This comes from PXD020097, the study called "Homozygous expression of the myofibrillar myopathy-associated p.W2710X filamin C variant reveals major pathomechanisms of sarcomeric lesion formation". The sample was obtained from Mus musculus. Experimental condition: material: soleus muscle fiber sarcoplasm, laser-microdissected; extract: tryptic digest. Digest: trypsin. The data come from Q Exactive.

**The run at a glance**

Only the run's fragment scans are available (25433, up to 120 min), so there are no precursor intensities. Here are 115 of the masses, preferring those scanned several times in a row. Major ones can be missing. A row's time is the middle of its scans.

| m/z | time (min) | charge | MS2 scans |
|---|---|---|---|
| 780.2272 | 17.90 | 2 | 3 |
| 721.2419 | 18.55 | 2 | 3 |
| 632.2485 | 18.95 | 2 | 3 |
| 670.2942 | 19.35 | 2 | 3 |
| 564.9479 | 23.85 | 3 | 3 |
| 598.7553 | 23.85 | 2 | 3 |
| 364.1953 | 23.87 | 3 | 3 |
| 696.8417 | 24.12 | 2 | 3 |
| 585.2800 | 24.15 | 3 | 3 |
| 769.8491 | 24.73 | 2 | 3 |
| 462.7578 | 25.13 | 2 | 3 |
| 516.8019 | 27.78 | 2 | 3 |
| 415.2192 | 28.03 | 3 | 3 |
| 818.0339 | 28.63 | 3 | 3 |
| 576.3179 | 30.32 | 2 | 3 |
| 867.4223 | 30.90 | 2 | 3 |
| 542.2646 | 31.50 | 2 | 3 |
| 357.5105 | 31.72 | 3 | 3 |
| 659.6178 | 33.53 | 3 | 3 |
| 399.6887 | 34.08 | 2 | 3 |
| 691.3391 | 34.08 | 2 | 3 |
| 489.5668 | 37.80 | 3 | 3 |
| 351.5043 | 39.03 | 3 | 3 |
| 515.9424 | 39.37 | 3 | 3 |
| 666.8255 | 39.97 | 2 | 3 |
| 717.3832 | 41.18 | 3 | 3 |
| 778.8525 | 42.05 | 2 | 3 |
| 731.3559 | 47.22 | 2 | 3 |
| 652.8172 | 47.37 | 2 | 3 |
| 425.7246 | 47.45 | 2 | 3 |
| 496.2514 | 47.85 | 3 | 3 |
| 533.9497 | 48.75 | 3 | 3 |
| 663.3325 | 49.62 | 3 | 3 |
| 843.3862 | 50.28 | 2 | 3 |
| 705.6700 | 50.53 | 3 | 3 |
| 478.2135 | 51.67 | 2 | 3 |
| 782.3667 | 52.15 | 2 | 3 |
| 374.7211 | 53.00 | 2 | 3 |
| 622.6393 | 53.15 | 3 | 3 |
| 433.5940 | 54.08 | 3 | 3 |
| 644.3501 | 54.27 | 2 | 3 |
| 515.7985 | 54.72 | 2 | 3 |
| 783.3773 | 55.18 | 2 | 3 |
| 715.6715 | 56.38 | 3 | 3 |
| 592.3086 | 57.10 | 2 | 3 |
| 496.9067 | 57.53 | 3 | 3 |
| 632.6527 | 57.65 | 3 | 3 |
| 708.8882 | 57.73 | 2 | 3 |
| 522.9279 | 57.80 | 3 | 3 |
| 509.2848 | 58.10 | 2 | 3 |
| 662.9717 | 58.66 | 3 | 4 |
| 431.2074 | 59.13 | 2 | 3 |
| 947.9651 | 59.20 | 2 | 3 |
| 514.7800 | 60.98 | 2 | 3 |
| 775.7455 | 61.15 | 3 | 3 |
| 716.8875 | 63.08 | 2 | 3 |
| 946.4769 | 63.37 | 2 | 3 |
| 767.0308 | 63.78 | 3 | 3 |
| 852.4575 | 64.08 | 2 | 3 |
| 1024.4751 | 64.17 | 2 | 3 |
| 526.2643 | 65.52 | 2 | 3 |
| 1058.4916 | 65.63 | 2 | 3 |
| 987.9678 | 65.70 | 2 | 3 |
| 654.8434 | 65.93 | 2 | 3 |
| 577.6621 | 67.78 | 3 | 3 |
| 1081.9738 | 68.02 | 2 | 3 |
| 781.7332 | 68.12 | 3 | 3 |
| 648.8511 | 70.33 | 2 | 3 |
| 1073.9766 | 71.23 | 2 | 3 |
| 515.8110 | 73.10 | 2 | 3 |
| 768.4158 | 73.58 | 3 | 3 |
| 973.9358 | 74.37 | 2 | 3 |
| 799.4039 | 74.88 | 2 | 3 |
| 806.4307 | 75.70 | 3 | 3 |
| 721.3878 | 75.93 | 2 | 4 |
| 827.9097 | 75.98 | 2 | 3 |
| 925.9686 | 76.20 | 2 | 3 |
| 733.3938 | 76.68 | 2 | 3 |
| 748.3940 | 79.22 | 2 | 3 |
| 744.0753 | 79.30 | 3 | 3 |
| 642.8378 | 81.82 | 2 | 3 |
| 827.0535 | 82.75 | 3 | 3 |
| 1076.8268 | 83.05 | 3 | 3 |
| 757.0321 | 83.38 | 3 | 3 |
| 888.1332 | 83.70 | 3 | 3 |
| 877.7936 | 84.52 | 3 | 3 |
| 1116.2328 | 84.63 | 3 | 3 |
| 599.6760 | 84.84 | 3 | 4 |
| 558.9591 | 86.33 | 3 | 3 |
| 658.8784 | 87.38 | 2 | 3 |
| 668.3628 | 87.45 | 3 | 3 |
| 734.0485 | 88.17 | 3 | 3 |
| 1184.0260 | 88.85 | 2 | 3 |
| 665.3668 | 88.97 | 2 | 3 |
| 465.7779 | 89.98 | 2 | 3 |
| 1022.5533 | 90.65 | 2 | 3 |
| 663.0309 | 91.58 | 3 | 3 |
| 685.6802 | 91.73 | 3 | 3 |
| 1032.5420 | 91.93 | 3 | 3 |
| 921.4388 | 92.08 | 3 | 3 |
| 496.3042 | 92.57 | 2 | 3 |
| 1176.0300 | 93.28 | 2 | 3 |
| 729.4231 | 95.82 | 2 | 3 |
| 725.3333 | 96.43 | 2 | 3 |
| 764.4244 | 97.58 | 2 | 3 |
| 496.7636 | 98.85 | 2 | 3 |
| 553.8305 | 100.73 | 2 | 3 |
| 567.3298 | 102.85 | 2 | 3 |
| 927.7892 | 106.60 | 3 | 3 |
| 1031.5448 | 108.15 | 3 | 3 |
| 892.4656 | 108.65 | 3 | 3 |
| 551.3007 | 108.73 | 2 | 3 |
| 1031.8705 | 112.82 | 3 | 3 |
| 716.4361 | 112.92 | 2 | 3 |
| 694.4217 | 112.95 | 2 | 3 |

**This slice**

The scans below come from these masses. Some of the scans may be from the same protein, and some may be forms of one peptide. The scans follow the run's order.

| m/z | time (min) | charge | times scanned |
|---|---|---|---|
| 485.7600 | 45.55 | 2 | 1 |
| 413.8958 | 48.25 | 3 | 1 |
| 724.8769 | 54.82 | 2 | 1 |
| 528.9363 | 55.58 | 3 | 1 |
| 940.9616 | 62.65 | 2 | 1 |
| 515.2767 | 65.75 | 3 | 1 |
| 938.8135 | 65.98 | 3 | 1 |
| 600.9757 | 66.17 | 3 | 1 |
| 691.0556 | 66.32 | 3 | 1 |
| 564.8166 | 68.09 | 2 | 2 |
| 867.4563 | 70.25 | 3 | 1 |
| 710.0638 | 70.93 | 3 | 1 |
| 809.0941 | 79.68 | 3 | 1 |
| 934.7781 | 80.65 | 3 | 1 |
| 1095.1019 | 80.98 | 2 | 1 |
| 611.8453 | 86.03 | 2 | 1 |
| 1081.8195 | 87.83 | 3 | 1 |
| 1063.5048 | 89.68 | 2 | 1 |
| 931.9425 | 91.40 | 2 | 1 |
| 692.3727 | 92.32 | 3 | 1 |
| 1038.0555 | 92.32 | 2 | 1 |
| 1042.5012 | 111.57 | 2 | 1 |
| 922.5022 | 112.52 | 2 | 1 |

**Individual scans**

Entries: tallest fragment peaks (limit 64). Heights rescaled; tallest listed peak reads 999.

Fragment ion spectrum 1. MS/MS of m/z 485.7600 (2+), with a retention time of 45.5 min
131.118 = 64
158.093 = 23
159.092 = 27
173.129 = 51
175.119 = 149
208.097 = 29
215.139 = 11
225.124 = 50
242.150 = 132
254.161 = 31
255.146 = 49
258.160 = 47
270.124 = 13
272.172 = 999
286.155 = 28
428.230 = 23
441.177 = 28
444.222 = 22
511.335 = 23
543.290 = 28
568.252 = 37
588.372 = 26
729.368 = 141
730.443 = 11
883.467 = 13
Assigned peaks:
| m/z | ion |
|---|---|
| 158.093 | y1-NH3 |
| 159.092 | imm. W |
| 175.119 | y1 |
| 225.124 | b2-NH3 |
| 242.150 | b2 |
| 254.161 | y2-H2O |
| 255.146 | y2-NH3 |
| 258.160 | int. WV-CO |
| 272.172 | y2 |
| 286.155 | int. WV |
| 428.230 | b3 |
| 444.222 | y4 |
| 543.290 | y5 |
| 729.368 | y6 |
Shortlist:
1. IQWVGDPR | 0.99
Source protein: Myelin protein P0 (Mpz, P27573)

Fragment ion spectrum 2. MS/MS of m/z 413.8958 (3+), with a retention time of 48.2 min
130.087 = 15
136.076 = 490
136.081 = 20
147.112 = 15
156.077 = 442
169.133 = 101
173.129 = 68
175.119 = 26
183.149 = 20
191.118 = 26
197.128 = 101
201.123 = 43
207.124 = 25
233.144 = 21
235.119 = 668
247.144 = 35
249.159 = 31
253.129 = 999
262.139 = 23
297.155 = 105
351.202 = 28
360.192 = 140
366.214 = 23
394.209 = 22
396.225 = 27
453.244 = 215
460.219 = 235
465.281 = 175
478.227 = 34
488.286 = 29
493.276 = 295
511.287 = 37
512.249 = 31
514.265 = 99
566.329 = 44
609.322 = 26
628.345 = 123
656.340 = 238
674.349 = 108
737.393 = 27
Assigned peaks:
| m/z | ion |
|---|---|
| 136.076 | imm. Y |
| 156.077 | y1 |
| 169.133 | int. PV-CO |
| 173.129 | int. IS-CO |
| 197.128 | int. PV |
| 201.123 | int. IS |
| 235.119 | y2-H2O |
| 247.144 | b5-H2O^2+ |
| 253.129 | y2 |
| 297.155 | b3-H2O |
| 360.192 | int. PVY |
| 366.214 | y3 |
| 394.209 | b4-H2O |
| 453.244 | y4 |
| 488.286 | int. KPVY |
| 493.276 | b5-H2O |
| 511.287 | b5 |
| 566.329 | y5 |
| 656.340 | b6-H2O |
| 674.349 | b6 |
Shortlist:
1. EGKPVYISLPH | 0.99
Source protein: Platelet glycoprotein 4 (Cd36, Q08857)

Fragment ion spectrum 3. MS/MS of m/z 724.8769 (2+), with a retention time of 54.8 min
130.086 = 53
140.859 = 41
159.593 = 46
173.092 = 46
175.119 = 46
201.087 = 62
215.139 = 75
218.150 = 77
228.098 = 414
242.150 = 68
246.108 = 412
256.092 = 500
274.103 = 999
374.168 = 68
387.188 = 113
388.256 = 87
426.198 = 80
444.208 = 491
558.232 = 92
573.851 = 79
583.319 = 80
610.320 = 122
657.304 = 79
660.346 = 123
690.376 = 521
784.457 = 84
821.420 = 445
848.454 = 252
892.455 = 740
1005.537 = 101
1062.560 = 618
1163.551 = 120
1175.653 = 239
Assigned peaks:
| m/z | ion |
|---|---|
| 130.086 | y1-NH3 |
| 173.092 | int. TA |
| 218.150 | y2 |
| 242.150 | int. GIA |
| 246.108 | a2 |
| 256.092 | b2-H2O |
| 274.103 | b2 |
| 387.188 | b3 |
| 388.256 | y4 |
| 426.198 | b4-H2O |
| 444.208 | b4 |
| 610.320 | b6-H2O |
| 690.376 | y8 |
| 821.420 | y9 |
| 892.455 | y10 |
| 1005.537 | y11 |
| 1062.560 | y12 |
| 1175.653 | y13 |
Shortlist:
1. (+57.02)-SEIGIAMGSGTAVAK | 0.60
2. SE(+57.02)IGIAMGSGTAVAK | 0.10
Same sequence; the site is what is uncertain.
Source protein: Sarcoplasmic/endoplasmic reticulum calcium ATPase 2 (Atp2a2, O55143), if the peptide is right

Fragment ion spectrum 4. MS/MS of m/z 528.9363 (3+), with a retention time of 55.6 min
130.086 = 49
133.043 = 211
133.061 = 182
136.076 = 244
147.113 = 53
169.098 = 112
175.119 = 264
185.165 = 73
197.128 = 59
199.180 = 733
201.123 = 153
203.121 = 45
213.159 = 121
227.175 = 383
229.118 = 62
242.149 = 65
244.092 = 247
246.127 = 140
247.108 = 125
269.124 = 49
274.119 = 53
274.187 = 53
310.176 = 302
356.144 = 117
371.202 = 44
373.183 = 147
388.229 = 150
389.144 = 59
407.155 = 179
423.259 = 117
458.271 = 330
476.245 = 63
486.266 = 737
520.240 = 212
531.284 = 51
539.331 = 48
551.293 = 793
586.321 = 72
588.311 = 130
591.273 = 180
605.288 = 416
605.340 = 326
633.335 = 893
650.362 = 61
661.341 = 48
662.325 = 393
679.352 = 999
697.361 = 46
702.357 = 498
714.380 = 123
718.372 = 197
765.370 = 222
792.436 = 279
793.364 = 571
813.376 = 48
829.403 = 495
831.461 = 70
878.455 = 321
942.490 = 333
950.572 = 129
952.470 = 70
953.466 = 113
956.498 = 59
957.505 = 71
Assigned peaks:
| m/z | ion |
|---|---|
| 133.043 | imm. C(cam) |
| 136.076 | imm. Y |
| 175.119 | y1 |
| 201.123 | int. SI |
| 242.149 | int. IQ |
| 246.127 | int. C(+57.02)I-CO |
| 269.124 | b2-NH3 |
| 274.119 | int. C(+57.02)I |
| 274.187 | y2 |
| 371.202 | y3-NH3 |
| 373.183 | b3 |
| 388.229 | y3 |
| 458.271 | a4 |
| 486.266 | b4 |
| 551.293 | y4 |
| 605.340 | a5 |
| 633.335 | b5 |
| 662.325 | y5-NH3 |
| 679.352 | y5 |
| 765.370 | a6 |
| 792.436 | y6 |
| 793.364 | b6 |
| 952.470 | y7 |
Shortlist:
1. RESIFC(+57.02)IQYNVR | 0.99
Source protein: Myosin-1 (Myh1, Q5SX40) (or a close relative)
Probable co-eluting peptide: ILDQYLYK, 2+, precursor 528.29. Ions: y1 147.113, b2 227.175, y2 310.176, y3 423.259, y4 586.321, y5 714.380, y6 829.403, y7 942.490

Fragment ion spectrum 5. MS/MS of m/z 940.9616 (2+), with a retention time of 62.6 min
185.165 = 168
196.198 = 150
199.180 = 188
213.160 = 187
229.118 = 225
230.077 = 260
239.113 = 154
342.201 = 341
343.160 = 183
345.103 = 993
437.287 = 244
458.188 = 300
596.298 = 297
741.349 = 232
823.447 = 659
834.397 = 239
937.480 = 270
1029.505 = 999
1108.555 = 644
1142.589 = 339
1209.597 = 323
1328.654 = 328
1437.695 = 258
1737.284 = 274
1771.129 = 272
Assigned peaks: no assignments
Shortlist: unknown

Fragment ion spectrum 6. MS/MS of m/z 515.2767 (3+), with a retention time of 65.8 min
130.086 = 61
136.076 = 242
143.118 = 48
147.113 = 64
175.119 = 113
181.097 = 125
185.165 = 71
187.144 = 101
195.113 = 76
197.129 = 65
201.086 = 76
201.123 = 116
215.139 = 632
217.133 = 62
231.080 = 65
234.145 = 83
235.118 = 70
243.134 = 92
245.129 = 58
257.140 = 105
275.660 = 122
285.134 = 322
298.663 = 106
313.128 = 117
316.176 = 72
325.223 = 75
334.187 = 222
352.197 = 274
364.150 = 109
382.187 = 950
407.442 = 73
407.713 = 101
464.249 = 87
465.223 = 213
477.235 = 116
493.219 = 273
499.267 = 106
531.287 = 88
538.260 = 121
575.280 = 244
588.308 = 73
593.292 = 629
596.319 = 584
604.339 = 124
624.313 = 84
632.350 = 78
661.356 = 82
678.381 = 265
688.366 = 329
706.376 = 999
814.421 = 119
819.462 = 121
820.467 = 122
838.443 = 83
Assigned peaks:
| m/z | ion |
|---|---|
| 136.076 | imm. Y |
| 197.129 | y2-H2O |
| 201.086 | int. AE |
| 215.139 | y2 |
| 217.133 | int. PF-CO |
| 235.118 | int. HP |
| 243.134 | int. EI |
| 245.129 | int. PF |
| 257.140 | int. FH-CO |
| 285.134 | int. FH |
| 298.663 | y5^2+ |
| 334.187 | y3-H2O |
| 352.197 | y3 |
| 364.150 | int. YAE |
| 382.187 | int. PFH |
| 464.249 | b4 |
| 477.235 | int. YAEI |
| 499.267 | y4 |
| 575.280 | b5-H2O |
| 588.308 | b10-NH3^2+ |
| 593.292 | b5 |
| 596.319 | y5 |
| 678.381 | a6 |
| 688.366 | b6-H2O |
| 706.376 | b6 |
| 819.462 | b7 |
| 820.467 | b7 isotope |
| 838.443 | y7 |
Shortlist:
1. KTYAEILEPFHPV | 0.99
Source protein: NADH dehydrogenase [ubiquinone] 1 subunit C2 (Ndufc2, Q9CQ54)

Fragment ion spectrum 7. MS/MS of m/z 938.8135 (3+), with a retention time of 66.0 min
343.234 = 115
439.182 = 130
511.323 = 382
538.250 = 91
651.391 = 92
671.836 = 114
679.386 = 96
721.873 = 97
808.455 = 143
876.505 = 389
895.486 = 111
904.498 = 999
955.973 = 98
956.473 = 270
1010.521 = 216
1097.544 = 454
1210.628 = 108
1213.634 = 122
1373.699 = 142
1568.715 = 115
Assigned peaks:
| m/z | ion |
|---|---|
| 343.234 | y3 |
| 439.182 | int. PPDE |
| 511.323 | y5 |
| 538.250 | int. PPDEV |
| 651.391 | a7 |
| 671.836 | b14^2+ |
| 679.386 | b7 |
| 808.455 | y8 |
| 876.505 | a10 |
| 895.486 | y9 |
| 904.498 | b10 |
| 955.973 | y18^2+ |
| 1010.521 | y10 |
| 1097.544 | y11 |
| 1210.628 | y12 |
| 1213.634 | b13 |
| 1373.699 | y13 |
Shortlist:
1. GPARPSLPGAPPDEVYLSDSPAEPAPVK | 0.90
Source protein: Synaptopodin 2-like protein (Synpo2l, Q8BWB1)

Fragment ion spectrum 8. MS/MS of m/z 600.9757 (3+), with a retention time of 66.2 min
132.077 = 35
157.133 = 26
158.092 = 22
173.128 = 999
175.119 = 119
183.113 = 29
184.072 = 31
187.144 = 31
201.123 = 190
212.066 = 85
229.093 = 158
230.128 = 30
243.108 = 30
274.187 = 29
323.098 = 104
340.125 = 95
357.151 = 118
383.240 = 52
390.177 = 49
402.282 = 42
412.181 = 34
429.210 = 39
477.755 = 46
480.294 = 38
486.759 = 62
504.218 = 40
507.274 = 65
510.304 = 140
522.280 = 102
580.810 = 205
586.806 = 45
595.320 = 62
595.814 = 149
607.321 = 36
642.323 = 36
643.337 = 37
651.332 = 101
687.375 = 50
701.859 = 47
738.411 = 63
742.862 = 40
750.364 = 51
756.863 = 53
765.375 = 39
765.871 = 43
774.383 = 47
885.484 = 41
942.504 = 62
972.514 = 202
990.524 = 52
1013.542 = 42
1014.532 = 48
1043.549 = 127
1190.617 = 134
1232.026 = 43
Assigned peaks: no assignments
Shortlist: unidentified

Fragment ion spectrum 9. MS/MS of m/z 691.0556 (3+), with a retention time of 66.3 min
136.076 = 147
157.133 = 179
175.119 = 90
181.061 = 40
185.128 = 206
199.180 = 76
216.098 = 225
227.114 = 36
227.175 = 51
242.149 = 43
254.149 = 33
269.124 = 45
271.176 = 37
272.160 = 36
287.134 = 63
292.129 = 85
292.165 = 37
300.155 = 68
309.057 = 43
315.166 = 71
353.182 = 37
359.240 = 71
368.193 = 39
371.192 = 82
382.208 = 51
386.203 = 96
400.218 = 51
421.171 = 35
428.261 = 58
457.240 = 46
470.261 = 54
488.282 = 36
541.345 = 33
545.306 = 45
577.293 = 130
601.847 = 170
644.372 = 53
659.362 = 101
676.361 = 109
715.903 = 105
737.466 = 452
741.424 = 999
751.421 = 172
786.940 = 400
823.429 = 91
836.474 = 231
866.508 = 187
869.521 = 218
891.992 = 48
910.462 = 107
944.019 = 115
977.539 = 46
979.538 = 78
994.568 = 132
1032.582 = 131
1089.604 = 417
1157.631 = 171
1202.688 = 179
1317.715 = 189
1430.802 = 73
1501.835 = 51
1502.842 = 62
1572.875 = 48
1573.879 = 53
Assigned peaks:
| m/z | ion |
|---|---|
| 136.076 | imm. Y |
| 157.133 | a2 |
| 175.119 | y1 |
| 185.128 | b2 |
| 216.098 | int. SQ |
| 242.149 | int. VAA |
| 254.149 | b3-H2O |
| 269.124 | int. ASQ-H2O |
| 271.176 | y2-NH3 |
| 272.160 | b3 |
| 287.134 | int. ASQ |
| 292.165 | int. YK |
| 300.155 | int. ALD |
| 315.166 | int. SQV |
| 359.240 | y3 |
| 371.192 | int. AALD |
| 382.208 | b4-H2O |
| 386.203 | int. ASQV |
| 400.218 | b4 |
| 488.282 | y4 |
| 545.306 | y10^2+ |
| 601.847 | y11^2+ |
| 644.372 | y6 |
| 659.362 | y12^2+ |
| 715.903 | y13^2+ |
| 741.424 | y7 |
| 751.421 | y14^2+ |
| 786.940 | y15^2+ |
| 836.474 | y16^2+ |
| 869.521 | y8 |
| 891.992 | y17-NH3^2+ |
| 944.019 | y18^2+ |
| 979.538 | y19^2+ |
| 1032.582 | y9 |
| 1089.604 | y10 |
| 1202.688 | y11 |
| 1317.715 | y12 |
| 1430.802 | y13 |
| 1501.835 | y14 |
| 1502.842 | y14 isotope |
| 1572.875 | y15 |
| 1573.879 | y15 isotope |
Shortlist:
1. IASQVAALDLGYKPGVEAIR | 0.99
Source protein: NADH-ubiquinone oxidoreductase 75 kDa subunit, mitochondrial (Ndufs1, Q91VD9)

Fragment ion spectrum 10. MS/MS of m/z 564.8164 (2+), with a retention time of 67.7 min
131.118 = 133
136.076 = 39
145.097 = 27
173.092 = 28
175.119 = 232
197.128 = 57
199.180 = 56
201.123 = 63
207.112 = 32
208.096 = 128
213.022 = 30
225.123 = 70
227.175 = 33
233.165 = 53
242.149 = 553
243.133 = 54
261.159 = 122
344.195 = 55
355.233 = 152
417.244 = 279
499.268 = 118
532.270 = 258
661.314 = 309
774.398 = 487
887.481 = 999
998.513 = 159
Assigned peaks:
| m/z | ion |
|---|---|
| 175.119 | y1 |
| 199.180 | int. LL-CO |
| 225.123 | b2-NH3 |
| 227.175 | int. LL |
| 242.149 | b2 |
| 243.133 | int. LE |
| 355.233 | b3 |
| 417.244 | y3 |
| 499.268 | y8-H2O^2+ |
| 532.270 | y4 |
| 661.314 | y5 |
| 774.398 | y6 |
| 887.481 | y7 |
| 998.513 | y8-NH3 |
Shortlist:
1. LQLLEDLER | 0.99
Source protein: Laminin subunit beta-1 (Lamb1, P02469)

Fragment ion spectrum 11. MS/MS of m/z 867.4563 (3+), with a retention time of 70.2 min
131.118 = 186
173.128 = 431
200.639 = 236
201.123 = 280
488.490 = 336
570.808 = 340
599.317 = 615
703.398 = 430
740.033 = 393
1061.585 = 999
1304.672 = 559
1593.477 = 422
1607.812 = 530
Assigned peaks:
| m/z | ion |
|---|---|
| 173.128 | int. TV-CO |
| 201.123 | int. TV |
| 570.808 | b10^2+ |
| 599.317 | b11^2+ |
| 703.398 | y6 |
| 1061.585 | y10 |
| 1304.672 | y12 |
Shortlist:
1. KTVEEVLGHFGVNESTGLSLEQVK | 0.90
Source protein: Sarcoplasmic/endoplasmic reticulum calcium ATPase 2 (Atp2a2, O55143)

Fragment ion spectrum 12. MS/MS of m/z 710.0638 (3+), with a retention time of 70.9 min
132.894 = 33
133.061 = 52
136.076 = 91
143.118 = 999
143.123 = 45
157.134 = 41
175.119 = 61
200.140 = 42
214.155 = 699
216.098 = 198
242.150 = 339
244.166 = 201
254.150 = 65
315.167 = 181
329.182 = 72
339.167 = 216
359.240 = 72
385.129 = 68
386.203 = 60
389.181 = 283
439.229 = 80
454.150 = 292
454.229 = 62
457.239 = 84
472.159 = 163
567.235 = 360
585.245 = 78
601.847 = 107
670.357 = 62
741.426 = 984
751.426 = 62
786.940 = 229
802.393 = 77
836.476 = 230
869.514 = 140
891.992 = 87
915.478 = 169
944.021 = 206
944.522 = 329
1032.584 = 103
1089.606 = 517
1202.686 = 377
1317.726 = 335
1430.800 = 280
Relative to scan 9, this peptide measures about 57.02 Da heavier. Recurring here: that scan's y11, y11^2+, y12, y13, y14^2+, y15^2+, y16^2+ and y18^2+. Shifted by that mass: that scan's b2 to 242.150, b3 to 329.182, b4 to 457.239.
Assigned peaks:
| m/z | ion |
|---|---|
| 136.076 | imm. Y |
| 143.118 | a1 |
| 175.119 | y1 |
| 214.155 | a2 |
| 216.098 | int. SQ |
| 242.150 | b2 |
| 254.150 | int. PGV |
| 315.167 | int. SQV |
| 329.182 | b3 |
| 359.240 | y3 |
| 386.203 | int. ASQV |
| 439.229 | b4-H2O |
| 454.229 | int. PGVEA |
| 457.239 | b4 |
| 601.847 | y11^2+ |
| 741.426 | y7 |
| 751.426 | y14^2+ |
| 786.940 | y15^2+ |
| 836.476 | y16^2+ |
| 869.514 | y8 |
| 891.992 | y17-NH3^2+ |
| 944.021 | y18^2+ |
| 944.522 | y18^2+ isotope |
| 1032.584 | y9 |
| 1089.606 | y10 |
| 1202.686 | y11 |
| 1317.726 | y12 |
| 1430.800 | y13 |
Shortlist:
1. (+57.02)-IASQVAALDLGYKPGVEAIR | 0.60
Source protein: NADH-ubiquinone oxidoreductase 75 kDa subunit, mitochondrial (Ndufs1, Q91VD9), if the peptide is right

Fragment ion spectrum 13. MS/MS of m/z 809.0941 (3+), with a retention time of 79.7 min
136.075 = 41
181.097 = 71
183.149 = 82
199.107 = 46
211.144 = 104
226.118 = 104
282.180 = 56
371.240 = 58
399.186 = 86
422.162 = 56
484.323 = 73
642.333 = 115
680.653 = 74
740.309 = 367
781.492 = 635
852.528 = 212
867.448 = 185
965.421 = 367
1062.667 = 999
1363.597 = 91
Assigned peaks:
| m/z | ion |
|---|---|
| 181.097 | int. TP-H2O |
| 183.149 | int. PL-CO |
| 199.107 | int. TP |
| 211.144 | int. PL |
| 226.118 | int. PQ |
| 282.180 | int. PLA |
| 371.240 | y3 |
| 399.186 | int. PTAE |
| 484.323 | y4 |
| 642.333 | b6-H3PO4 |
| 740.309 | b6 |
| 781.492 | y7 |
| 852.528 | y8 |
| 867.448 | b8-H3PO4 |
| 965.421 | b8 |
| 1062.667 | y10 |
| 1363.597 | b12 |
Shortlist:
1. RFS(+79.97)TPAPQPTAEPLAPTVLVPR | 0.65
2. RFST(+79.97)PAPQPTAEPLAPTVLVPR | 0.20
Same sequence; the site is what is uncertain.
Source protein: Synaptopodin 2-like protein (Synpo2l, Q8BWB1)

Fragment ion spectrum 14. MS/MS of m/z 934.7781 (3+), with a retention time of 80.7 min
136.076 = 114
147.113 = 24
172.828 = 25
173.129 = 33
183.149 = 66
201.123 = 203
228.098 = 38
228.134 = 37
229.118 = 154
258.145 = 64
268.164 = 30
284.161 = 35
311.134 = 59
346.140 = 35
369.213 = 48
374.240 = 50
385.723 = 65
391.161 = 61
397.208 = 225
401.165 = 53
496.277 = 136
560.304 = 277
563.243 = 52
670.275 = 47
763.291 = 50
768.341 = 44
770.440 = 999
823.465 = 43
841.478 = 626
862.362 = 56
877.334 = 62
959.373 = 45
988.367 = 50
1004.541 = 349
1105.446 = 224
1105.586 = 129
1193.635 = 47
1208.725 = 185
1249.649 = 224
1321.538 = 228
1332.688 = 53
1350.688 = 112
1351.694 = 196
Assigned peaks:
| m/z | ion |
|---|---|
| 136.076 | imm. Y |
| 147.113 | y1 |
| 201.123 | a2 |
| 228.134 | int. LN |
| 229.118 | b2 |
| 258.145 | a3 |
| 268.164 | int. PIG |
| 374.240 | y3 |
| 385.723 | y7^2+ |
| 391.161 | int. NEF |
| 397.208 | int. PIGE |
| 401.165 | b4 |
| 496.277 | int. PIGEV |
| 560.304 | y5 |
| 770.440 | y7 |
| 823.465 | y8-H2O |
| 841.478 | y8 |
| 862.362 | b8 |
| 959.373 | b9-NH3 |
| 1004.541 | y9 |
| 1105.446 | b10 |
| 1105.586 | y10 |
| 1249.649 | y12 |
| 1321.538 | b12-H2O |
| 1332.688 | y13-H2O |
| 1350.688 | y13 |
Shortlist:
1. VEGDTC(+57.02)SLNEFSITGSTYAPIGEVQK | 0.99
Source protein: Sarcoplasmic/endoplasmic reticulum calcium ATPase 2 (Atp2a2, O55143)

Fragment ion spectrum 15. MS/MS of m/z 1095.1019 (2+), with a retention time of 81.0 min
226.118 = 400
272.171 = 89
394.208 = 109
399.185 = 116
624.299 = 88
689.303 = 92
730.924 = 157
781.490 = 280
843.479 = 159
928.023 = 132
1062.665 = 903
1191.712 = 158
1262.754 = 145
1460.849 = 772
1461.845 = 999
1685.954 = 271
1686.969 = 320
Assigned peaks:
| m/z | ion |
|---|---|
| 226.118 | int. PQ |
| 272.171 | y2 |
| 394.208 | int. PAPQ |
| 399.185 | int. PTAE |
| 624.299 | int. PQPTAE |
| 730.924 | y14^2+ |
| 781.490 | y7 |
| 843.479 | y16^2+ |
| 1062.665 | y10 |
| 1191.712 | y11 |
| 1262.754 | y12 |
| 1460.849 | y14 |
| 1461.845 | y14 isotope |
| 1685.954 | y16 |
| 1686.969 | y16 isotope |
Shortlist:
1. FSTPAPQPTAEPLAPTVLVPR | 0.90
Source protein: Synaptopodin 2-like protein (Synpo2l, Q8BWB1)

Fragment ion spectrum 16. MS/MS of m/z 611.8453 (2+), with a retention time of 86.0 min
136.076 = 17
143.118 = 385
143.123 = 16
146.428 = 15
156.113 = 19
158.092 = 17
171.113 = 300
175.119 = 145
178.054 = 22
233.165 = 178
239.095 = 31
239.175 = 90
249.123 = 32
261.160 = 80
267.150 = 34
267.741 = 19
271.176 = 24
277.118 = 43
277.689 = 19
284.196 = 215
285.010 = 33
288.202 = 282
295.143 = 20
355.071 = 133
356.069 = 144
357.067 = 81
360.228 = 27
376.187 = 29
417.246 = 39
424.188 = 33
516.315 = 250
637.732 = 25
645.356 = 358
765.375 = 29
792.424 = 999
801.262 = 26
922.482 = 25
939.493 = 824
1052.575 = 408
Assigned peaks:
| m/z | ion |
|---|---|
| 143.118 | a2 |
| 158.092 | y1-NH3 |
| 171.113 | b2 |
| 175.119 | y1 |
| 233.165 | int. LF-CO |
| 249.123 | int. FE-CO |
| 261.160 | int. LF |
| 267.150 | int. FF-CO |
| 271.176 | y2-NH3 |
| 277.118 | int. FE |
| 284.196 | b3 |
| 288.202 | y2 |
| 295.143 | int. FF |
| 360.228 | int. VLF |
| 376.187 | int. FEV |
| 417.246 | y3 |
| 424.188 | int. FFE |
| 516.315 | y4 |
| 645.356 | y5 |
| 792.424 | y6 |
| 939.493 | y7 |
| 1052.575 | y8 |
Shortlist:
1. AVLFFEVEIR | 0.99
Source protein: Very-long-chain enoyl-CoA reductase (Tecr, A0A5F8MQC8)

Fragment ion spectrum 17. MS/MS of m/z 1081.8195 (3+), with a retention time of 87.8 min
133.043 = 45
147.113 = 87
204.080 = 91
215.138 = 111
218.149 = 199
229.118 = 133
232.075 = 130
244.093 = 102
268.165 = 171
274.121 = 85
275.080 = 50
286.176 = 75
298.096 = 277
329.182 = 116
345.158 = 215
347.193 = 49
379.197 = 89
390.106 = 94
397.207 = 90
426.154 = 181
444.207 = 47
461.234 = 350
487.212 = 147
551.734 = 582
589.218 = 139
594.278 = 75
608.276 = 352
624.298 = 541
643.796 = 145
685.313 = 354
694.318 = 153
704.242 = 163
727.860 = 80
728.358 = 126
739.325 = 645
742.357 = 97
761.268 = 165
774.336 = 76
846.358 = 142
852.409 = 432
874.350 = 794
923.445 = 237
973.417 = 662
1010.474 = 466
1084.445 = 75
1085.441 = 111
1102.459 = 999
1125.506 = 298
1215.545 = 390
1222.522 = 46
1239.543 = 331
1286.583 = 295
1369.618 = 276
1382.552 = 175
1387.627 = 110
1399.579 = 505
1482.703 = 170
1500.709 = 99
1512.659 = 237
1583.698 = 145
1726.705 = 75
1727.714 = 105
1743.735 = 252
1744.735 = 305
Assigned peaks:
| m/z | ion |
|---|---|
| 133.043 | a1 |
| 147.113 | y1 |
| 204.080 | int. C(+57.02)A-CO |
| 215.138 | int. TI |
| 218.149 | y2 |
| 229.118 | int. VE |
| 232.075 | int. C(+57.02)A |
| 244.093 | int. NE |
| 268.165 | int. LAT-H2O |
| 274.121 | int. IC(+57.02) |
| 275.080 | int. C(+57.02)N |
| 286.176 | int. LAT |
| 298.096 | b2 |
| 329.182 | y3-H2O |
| 345.158 | int. IC(+57.02)A |
| 347.193 | y3 |
| 390.106 | int. C(+57.02)ND |
| 426.154 | b3 |
| 444.207 | y4-NH3 |
| 461.234 | y4 |
| 487.212 | b8^2+ |
| 551.734 | b9^2+ |
| 589.218 | b4 |
| 608.276 | b10^2+ |
| 624.298 | y5 |
| 643.796 | b11^2+ |
| 685.313 | b12-H2O^2+ |
| 694.318 | b12^2+ |
| 704.242 | b5 |
| 739.325 | y6 |
| 761.268 | b6 |
| 846.358 | a7 |
| 852.409 | y7 |
| 874.350 | b7 |
| 923.445 | y8 |
| 973.417 | b8 |
| 1010.474 | y9 |
| 1084.445 | b9-H2O |
| 1085.441 | b9-NH3 |
| 1102.459 | b9 |
| 1125.506 | y10 |
| 1215.545 | b10 |
| 1222.522 | y11-NH3 |
| 1239.543 | y11 |
| 1286.583 | b11 |
| 1369.618 | b12-H2O |
| 1382.552 | y12-NH3 |
| 1387.627 | b12 |
| 1399.579 | y12 |
| 1482.703 | b13-H2O |
| 1500.709 | b13 |
| 1512.659 | y13 |
| 1583.698 | y14 |
| 1726.705 | y15-NH3 |
| 1727.714 | y15-NH3 isotope |
| 1743.735 | y15 |
| 1744.735 | y15 isotope |
Shortlist:
1. C(+57.02)HQYDGLVELATIC(+57.02)ALC(+57.02)NDSALDYNEAK | 0.99
Source protein: Sarcoplasmic/endoplasmic reticulum calcium ATPase 2 (Atp2a2, O55143)

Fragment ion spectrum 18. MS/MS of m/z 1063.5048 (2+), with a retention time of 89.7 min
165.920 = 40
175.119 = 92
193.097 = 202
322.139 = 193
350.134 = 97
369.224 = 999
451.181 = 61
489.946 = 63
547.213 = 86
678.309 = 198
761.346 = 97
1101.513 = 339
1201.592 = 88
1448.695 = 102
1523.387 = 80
Assigned peaks:
| m/z | ion |
|---|---|
| 175.119 | y1 |
| 193.097 | a1 |
| 322.139 | a2 |
| 350.134 | b2 |
| 369.224 | y3 |
| 451.181 | b3 |
| 547.213 | b4-H2O |
| 678.309 | b5 |
| 761.346 | b6-H2O |
| 1101.513 | y10 |
| 1448.695 | y13 |
Shortlist:
1. (+57.02)-YETNLTFVGC(+57.02)VGMLDPPR | 0.40
Source protein: Sarcoplasmic/endoplasmic reticulum calcium ATPase 2 (Atp2a2, O55143), if the peptide is right

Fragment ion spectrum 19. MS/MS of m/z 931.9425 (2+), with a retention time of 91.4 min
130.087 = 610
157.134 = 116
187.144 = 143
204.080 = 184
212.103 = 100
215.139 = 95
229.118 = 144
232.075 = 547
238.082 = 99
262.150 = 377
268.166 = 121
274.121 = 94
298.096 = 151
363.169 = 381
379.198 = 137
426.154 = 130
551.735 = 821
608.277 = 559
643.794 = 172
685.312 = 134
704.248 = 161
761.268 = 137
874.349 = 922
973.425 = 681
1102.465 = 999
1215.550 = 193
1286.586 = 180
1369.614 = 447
Compared with scan 17, the neutral mass is about 1380.57 Da lighter. Recurring here: that scan's b7, b8, b9, b9^2+, b10, b10^2+, b11 and b11^2+. Moved by the same mass: scan 17's y15 to 363.169 (y3 here).
Assigned peaks:
| m/z | ion |
|---|---|
| 187.144 | int. TI-CO |
| 204.080 | int. C(+57.02)A-CO |
| 215.139 | int. TI |
| 229.118 | int. VE |
| 232.075 | int. C(+57.02)A |
| 274.121 | int. IC(+57.02) |
| 298.096 | b2 |
| 363.169 | y3 |
| 426.154 | b3 |
| 551.735 | b9^2+ |
| 608.277 | b10^2+ |
| 643.794 | b11^2+ |
| 685.312 | b12-H2O^2+ |
| 704.248 | b5 |
| 761.268 | b6 |
| 874.349 | b7 |
| 973.425 | b8 |
| 1102.465 | b9 |
| 1215.550 | b10 |
| 1286.586 | b11 |
| 1369.614 | b12-H2O |
Shortlist:
1. C(+57.02)HQYDGLVELATIC(+57.02)AL | 0.99
Source protein: Sarcoplasmic/endoplasmic reticulum calcium ATPase 2 (Atp2a2, O55143)

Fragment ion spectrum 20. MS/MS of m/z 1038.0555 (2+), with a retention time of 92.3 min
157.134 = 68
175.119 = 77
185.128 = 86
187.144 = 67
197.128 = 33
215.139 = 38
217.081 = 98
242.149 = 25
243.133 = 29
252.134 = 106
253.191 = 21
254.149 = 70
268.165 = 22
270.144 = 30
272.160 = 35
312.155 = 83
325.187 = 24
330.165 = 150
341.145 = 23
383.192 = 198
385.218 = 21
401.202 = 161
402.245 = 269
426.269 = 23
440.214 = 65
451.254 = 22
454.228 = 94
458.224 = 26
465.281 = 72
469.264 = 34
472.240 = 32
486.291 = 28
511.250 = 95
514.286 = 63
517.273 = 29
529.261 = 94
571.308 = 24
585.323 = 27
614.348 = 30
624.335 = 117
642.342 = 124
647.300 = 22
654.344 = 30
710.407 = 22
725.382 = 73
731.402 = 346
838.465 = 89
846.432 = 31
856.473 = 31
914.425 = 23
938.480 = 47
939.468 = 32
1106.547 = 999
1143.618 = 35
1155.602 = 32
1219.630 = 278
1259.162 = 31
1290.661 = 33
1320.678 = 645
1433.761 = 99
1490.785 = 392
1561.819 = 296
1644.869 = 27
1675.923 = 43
Assigned peaks:
| m/z | ion |
|---|---|
| 157.134 | a2 |
| 175.119 | y1 |
| 185.128 | b2 |
| 187.144 | int. IT-CO |
| 197.128 | int. IT-H2O |
| 215.139 | int. IT |
| 217.081 | int. SE |
| 242.149 | int. IAG |
| 243.133 | int. EI |
| 254.149 | b3-H2O |
| 272.160 | b3 |
| 312.155 | int. LSE-H2O |
| 330.165 | int. LSE |
| 383.192 | b4-H2O |
| 385.218 | y3-NH3 |
| 401.202 | b4 |
| 402.245 | y3 |
| 458.224 | int. TLDQ |
| 486.291 | a5 |
| 514.286 | b5 |
| 517.273 | y4 |
| 585.323 | b6 |
| 614.348 | a7 |
| 624.335 | b7-H2O |
| 642.342 | b7 |
| 731.402 | y6 |
| 838.465 | b9-H2O |
| 846.432 | y7 |
| 856.473 | b9 |
| 1106.547 | y9 |
| 1219.630 | y10 |
| 1320.678 | y11 |
| 1433.761 | y12 |
| 1490.785 | y13 |
| 1561.819 | y14 |
Shortlist:
1. ALSEIAGITLPYDTLDQVR | 0.99
Source protein: NADH-ubiquinone oxidoreductase 75 kDa subunit, mitochondrial (Ndufs1, Q91VD9)

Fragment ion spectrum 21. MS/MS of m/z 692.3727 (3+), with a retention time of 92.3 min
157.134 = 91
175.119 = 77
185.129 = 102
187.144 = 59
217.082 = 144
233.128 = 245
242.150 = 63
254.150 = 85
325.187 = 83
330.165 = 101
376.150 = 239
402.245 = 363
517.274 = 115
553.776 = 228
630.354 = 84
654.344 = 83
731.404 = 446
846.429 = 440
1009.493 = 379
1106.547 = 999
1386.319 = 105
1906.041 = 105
The same neutral mass as scan 20, in a different charge state and at about the same time. Shared peaks include that scan's b2, y1, y3, y4, y6, y7 and y9.
Assigned peaks:
| m/z | ion |
|---|---|
| 157.134 | a2 |
| 175.119 | y1 |
| 185.129 | b2 |
| 217.082 | int. SE |
| 242.150 | int. IAG |
| 254.150 | b3-H2O |
| 330.165 | int. LSE |
| 376.150 | int. PYD |
| 402.245 | y3 |
| 517.274 | y4 |
| 553.776 | y9^2+ |
| 630.354 | y5 |
| 731.404 | y6 |
| 846.429 | y7 |
| 1009.493 | y8 |
| 1106.547 | y9 |
Shortlist:
1. ALSEIAGITLPYDTLDQVR | 0.99
Source protein: NADH-ubiquinone oxidoreductase 75 kDa subunit, mitochondrial (Ndufs1, Q91VD9)

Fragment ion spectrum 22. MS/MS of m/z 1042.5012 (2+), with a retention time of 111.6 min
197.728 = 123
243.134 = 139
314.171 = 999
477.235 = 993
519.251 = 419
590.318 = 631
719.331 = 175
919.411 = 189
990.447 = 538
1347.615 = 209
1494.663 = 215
Assigned peaks:
| m/z | ion |
|---|---|
| 243.134 | b2 |
| 314.171 | b3 |
| 477.235 | b4 |
| 519.251 | y7 |
| 590.318 | b5 |
| 719.331 | y9 |
| 919.411 | y11 |
| 990.447 | y12 |
| 1347.615 | y17 |
Shortlist:
1. (+27.99)-TLAYLFSGAAAAAEAESGGGGGK | 0.40
Source protein: Myosin-1 (Myh1, Q5SX40), if the peptide is right

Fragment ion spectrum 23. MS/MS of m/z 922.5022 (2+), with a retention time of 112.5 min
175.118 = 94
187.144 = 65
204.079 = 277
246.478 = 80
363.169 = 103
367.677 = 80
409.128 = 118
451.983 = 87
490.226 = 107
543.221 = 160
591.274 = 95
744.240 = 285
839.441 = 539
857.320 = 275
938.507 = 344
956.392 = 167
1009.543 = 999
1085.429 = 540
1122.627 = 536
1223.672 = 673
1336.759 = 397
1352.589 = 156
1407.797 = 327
Assigned peaks:
| m/z | ion |
|---|---|
| 175.118 | y1 |
| 490.226 | b5-H2O |
| 839.441 | y7 |
| 938.507 | y8 |
| 1009.543 | y9 |
| 1122.627 | y10 |
| 1223.672 | y11 |
| 1336.759 | y12 |
| 1407.797 | y13 |
Shortlist:
1. TSTFALTIAVGALFFER | 0.99
Source protein: Cytochrome b-c1 complex subunit 9 (Uqcr10, Q8R1I1)

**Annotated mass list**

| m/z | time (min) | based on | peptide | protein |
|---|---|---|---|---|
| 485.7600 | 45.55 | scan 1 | IQWVGDPR | Mpz |
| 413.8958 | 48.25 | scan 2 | EGKPVYISLPH | Cd36 |
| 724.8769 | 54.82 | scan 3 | (+57.02)-SEIGIAMGSGTAVAK (uncertain) | Atp2a2, if the peptide is right |
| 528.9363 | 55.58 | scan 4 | RESIFC(+57.02)IQYNVR | Myh1 (or a close relative) |
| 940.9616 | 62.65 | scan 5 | unknown | - |
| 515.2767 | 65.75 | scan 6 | KTYAEILEPFHPV | Ndufc2 |
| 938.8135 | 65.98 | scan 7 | GPARPSLPGAPPDEVYLSDSPAEPAPVK | Synpo2l |
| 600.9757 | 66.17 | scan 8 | unknown | - |
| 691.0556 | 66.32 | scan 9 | IASQVAALDLGYKPGVEAIR | Ndufs1 |
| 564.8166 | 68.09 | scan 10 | LQLLEDLER | Lamb1 |
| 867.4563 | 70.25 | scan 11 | KTVEEVLGHFGVNESTGLSLEQVK | Atp2a2 |
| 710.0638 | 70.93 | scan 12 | (+57.02)-IASQVAALDLGYKPGVEAIR (uncertain) | Ndufs1, if the peptide is right |
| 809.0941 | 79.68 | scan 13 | RFS(+79.97)TPAPQPTAEPLAPTVLVPR (site uncertain) | Synpo2l |
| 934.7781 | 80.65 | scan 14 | VEGDTC(+57.02)SLNEFSITGSTYAPIGEVQK | Atp2a2 |
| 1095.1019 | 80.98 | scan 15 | FSTPAPQPTAEPLAPTVLVPR | Synpo2l |
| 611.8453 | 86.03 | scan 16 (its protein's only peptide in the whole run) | AVLFFEVEIR | Tecr (rests on one peptide) |
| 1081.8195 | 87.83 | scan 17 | C(+57.02)HQYDGLVELATIC(+57.02)ALC(+57.02)NDSALDYNEAK | Atp2a2 |
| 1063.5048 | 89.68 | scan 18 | (+57.02)-YETNLTFVGC(+57.02)VGMLDPPR (only a guess) | Atp2a2, if the peptide is right |
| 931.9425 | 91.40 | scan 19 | C(+57.02)HQYDGLVELATIC(+57.02)AL | Atp2a2 |
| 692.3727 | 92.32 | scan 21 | ALSEIAGITLPYDTLDQVR | Ndufs1 |
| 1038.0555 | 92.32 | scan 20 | ALSEIAGITLPYDTLDQVR | Ndufs1 |
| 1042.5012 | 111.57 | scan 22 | (+27.99)-TLAYLFSGAAAAAEAESGGGGGK (only a guess) | Myh1, if the peptide is right |
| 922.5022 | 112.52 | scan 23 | TSTFALTIAVGALFFER | Uqcr10 |

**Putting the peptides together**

- Scans 7, 13 and 15: 3 peptides of Synaptopodin 2-like protein (Synpo2l, Q8BWB1). These scans cover residues 158-185 and 888-909 of its 975 residues.
- Scans 9, 20 and 21: 2 peptides of NADH-ubiquinone oxidoreductase 75 kDa subunit, mitochondrial (Ndufs1, Q91VD9). These scans cover residues 519-538 and 625-643 of its 727 residues. Scan 12 may belong here too.
- Scans 11, 14, 17 and 19: 4 peptides of Sarcoplasmic/endoplasmic reticulum calcium ATPase 2 (Atp2a2, O55143). These scans cover residues 7-30, 372-397 and 404-431 of its 1044 residues. Scans 3 and 18 may belong here too.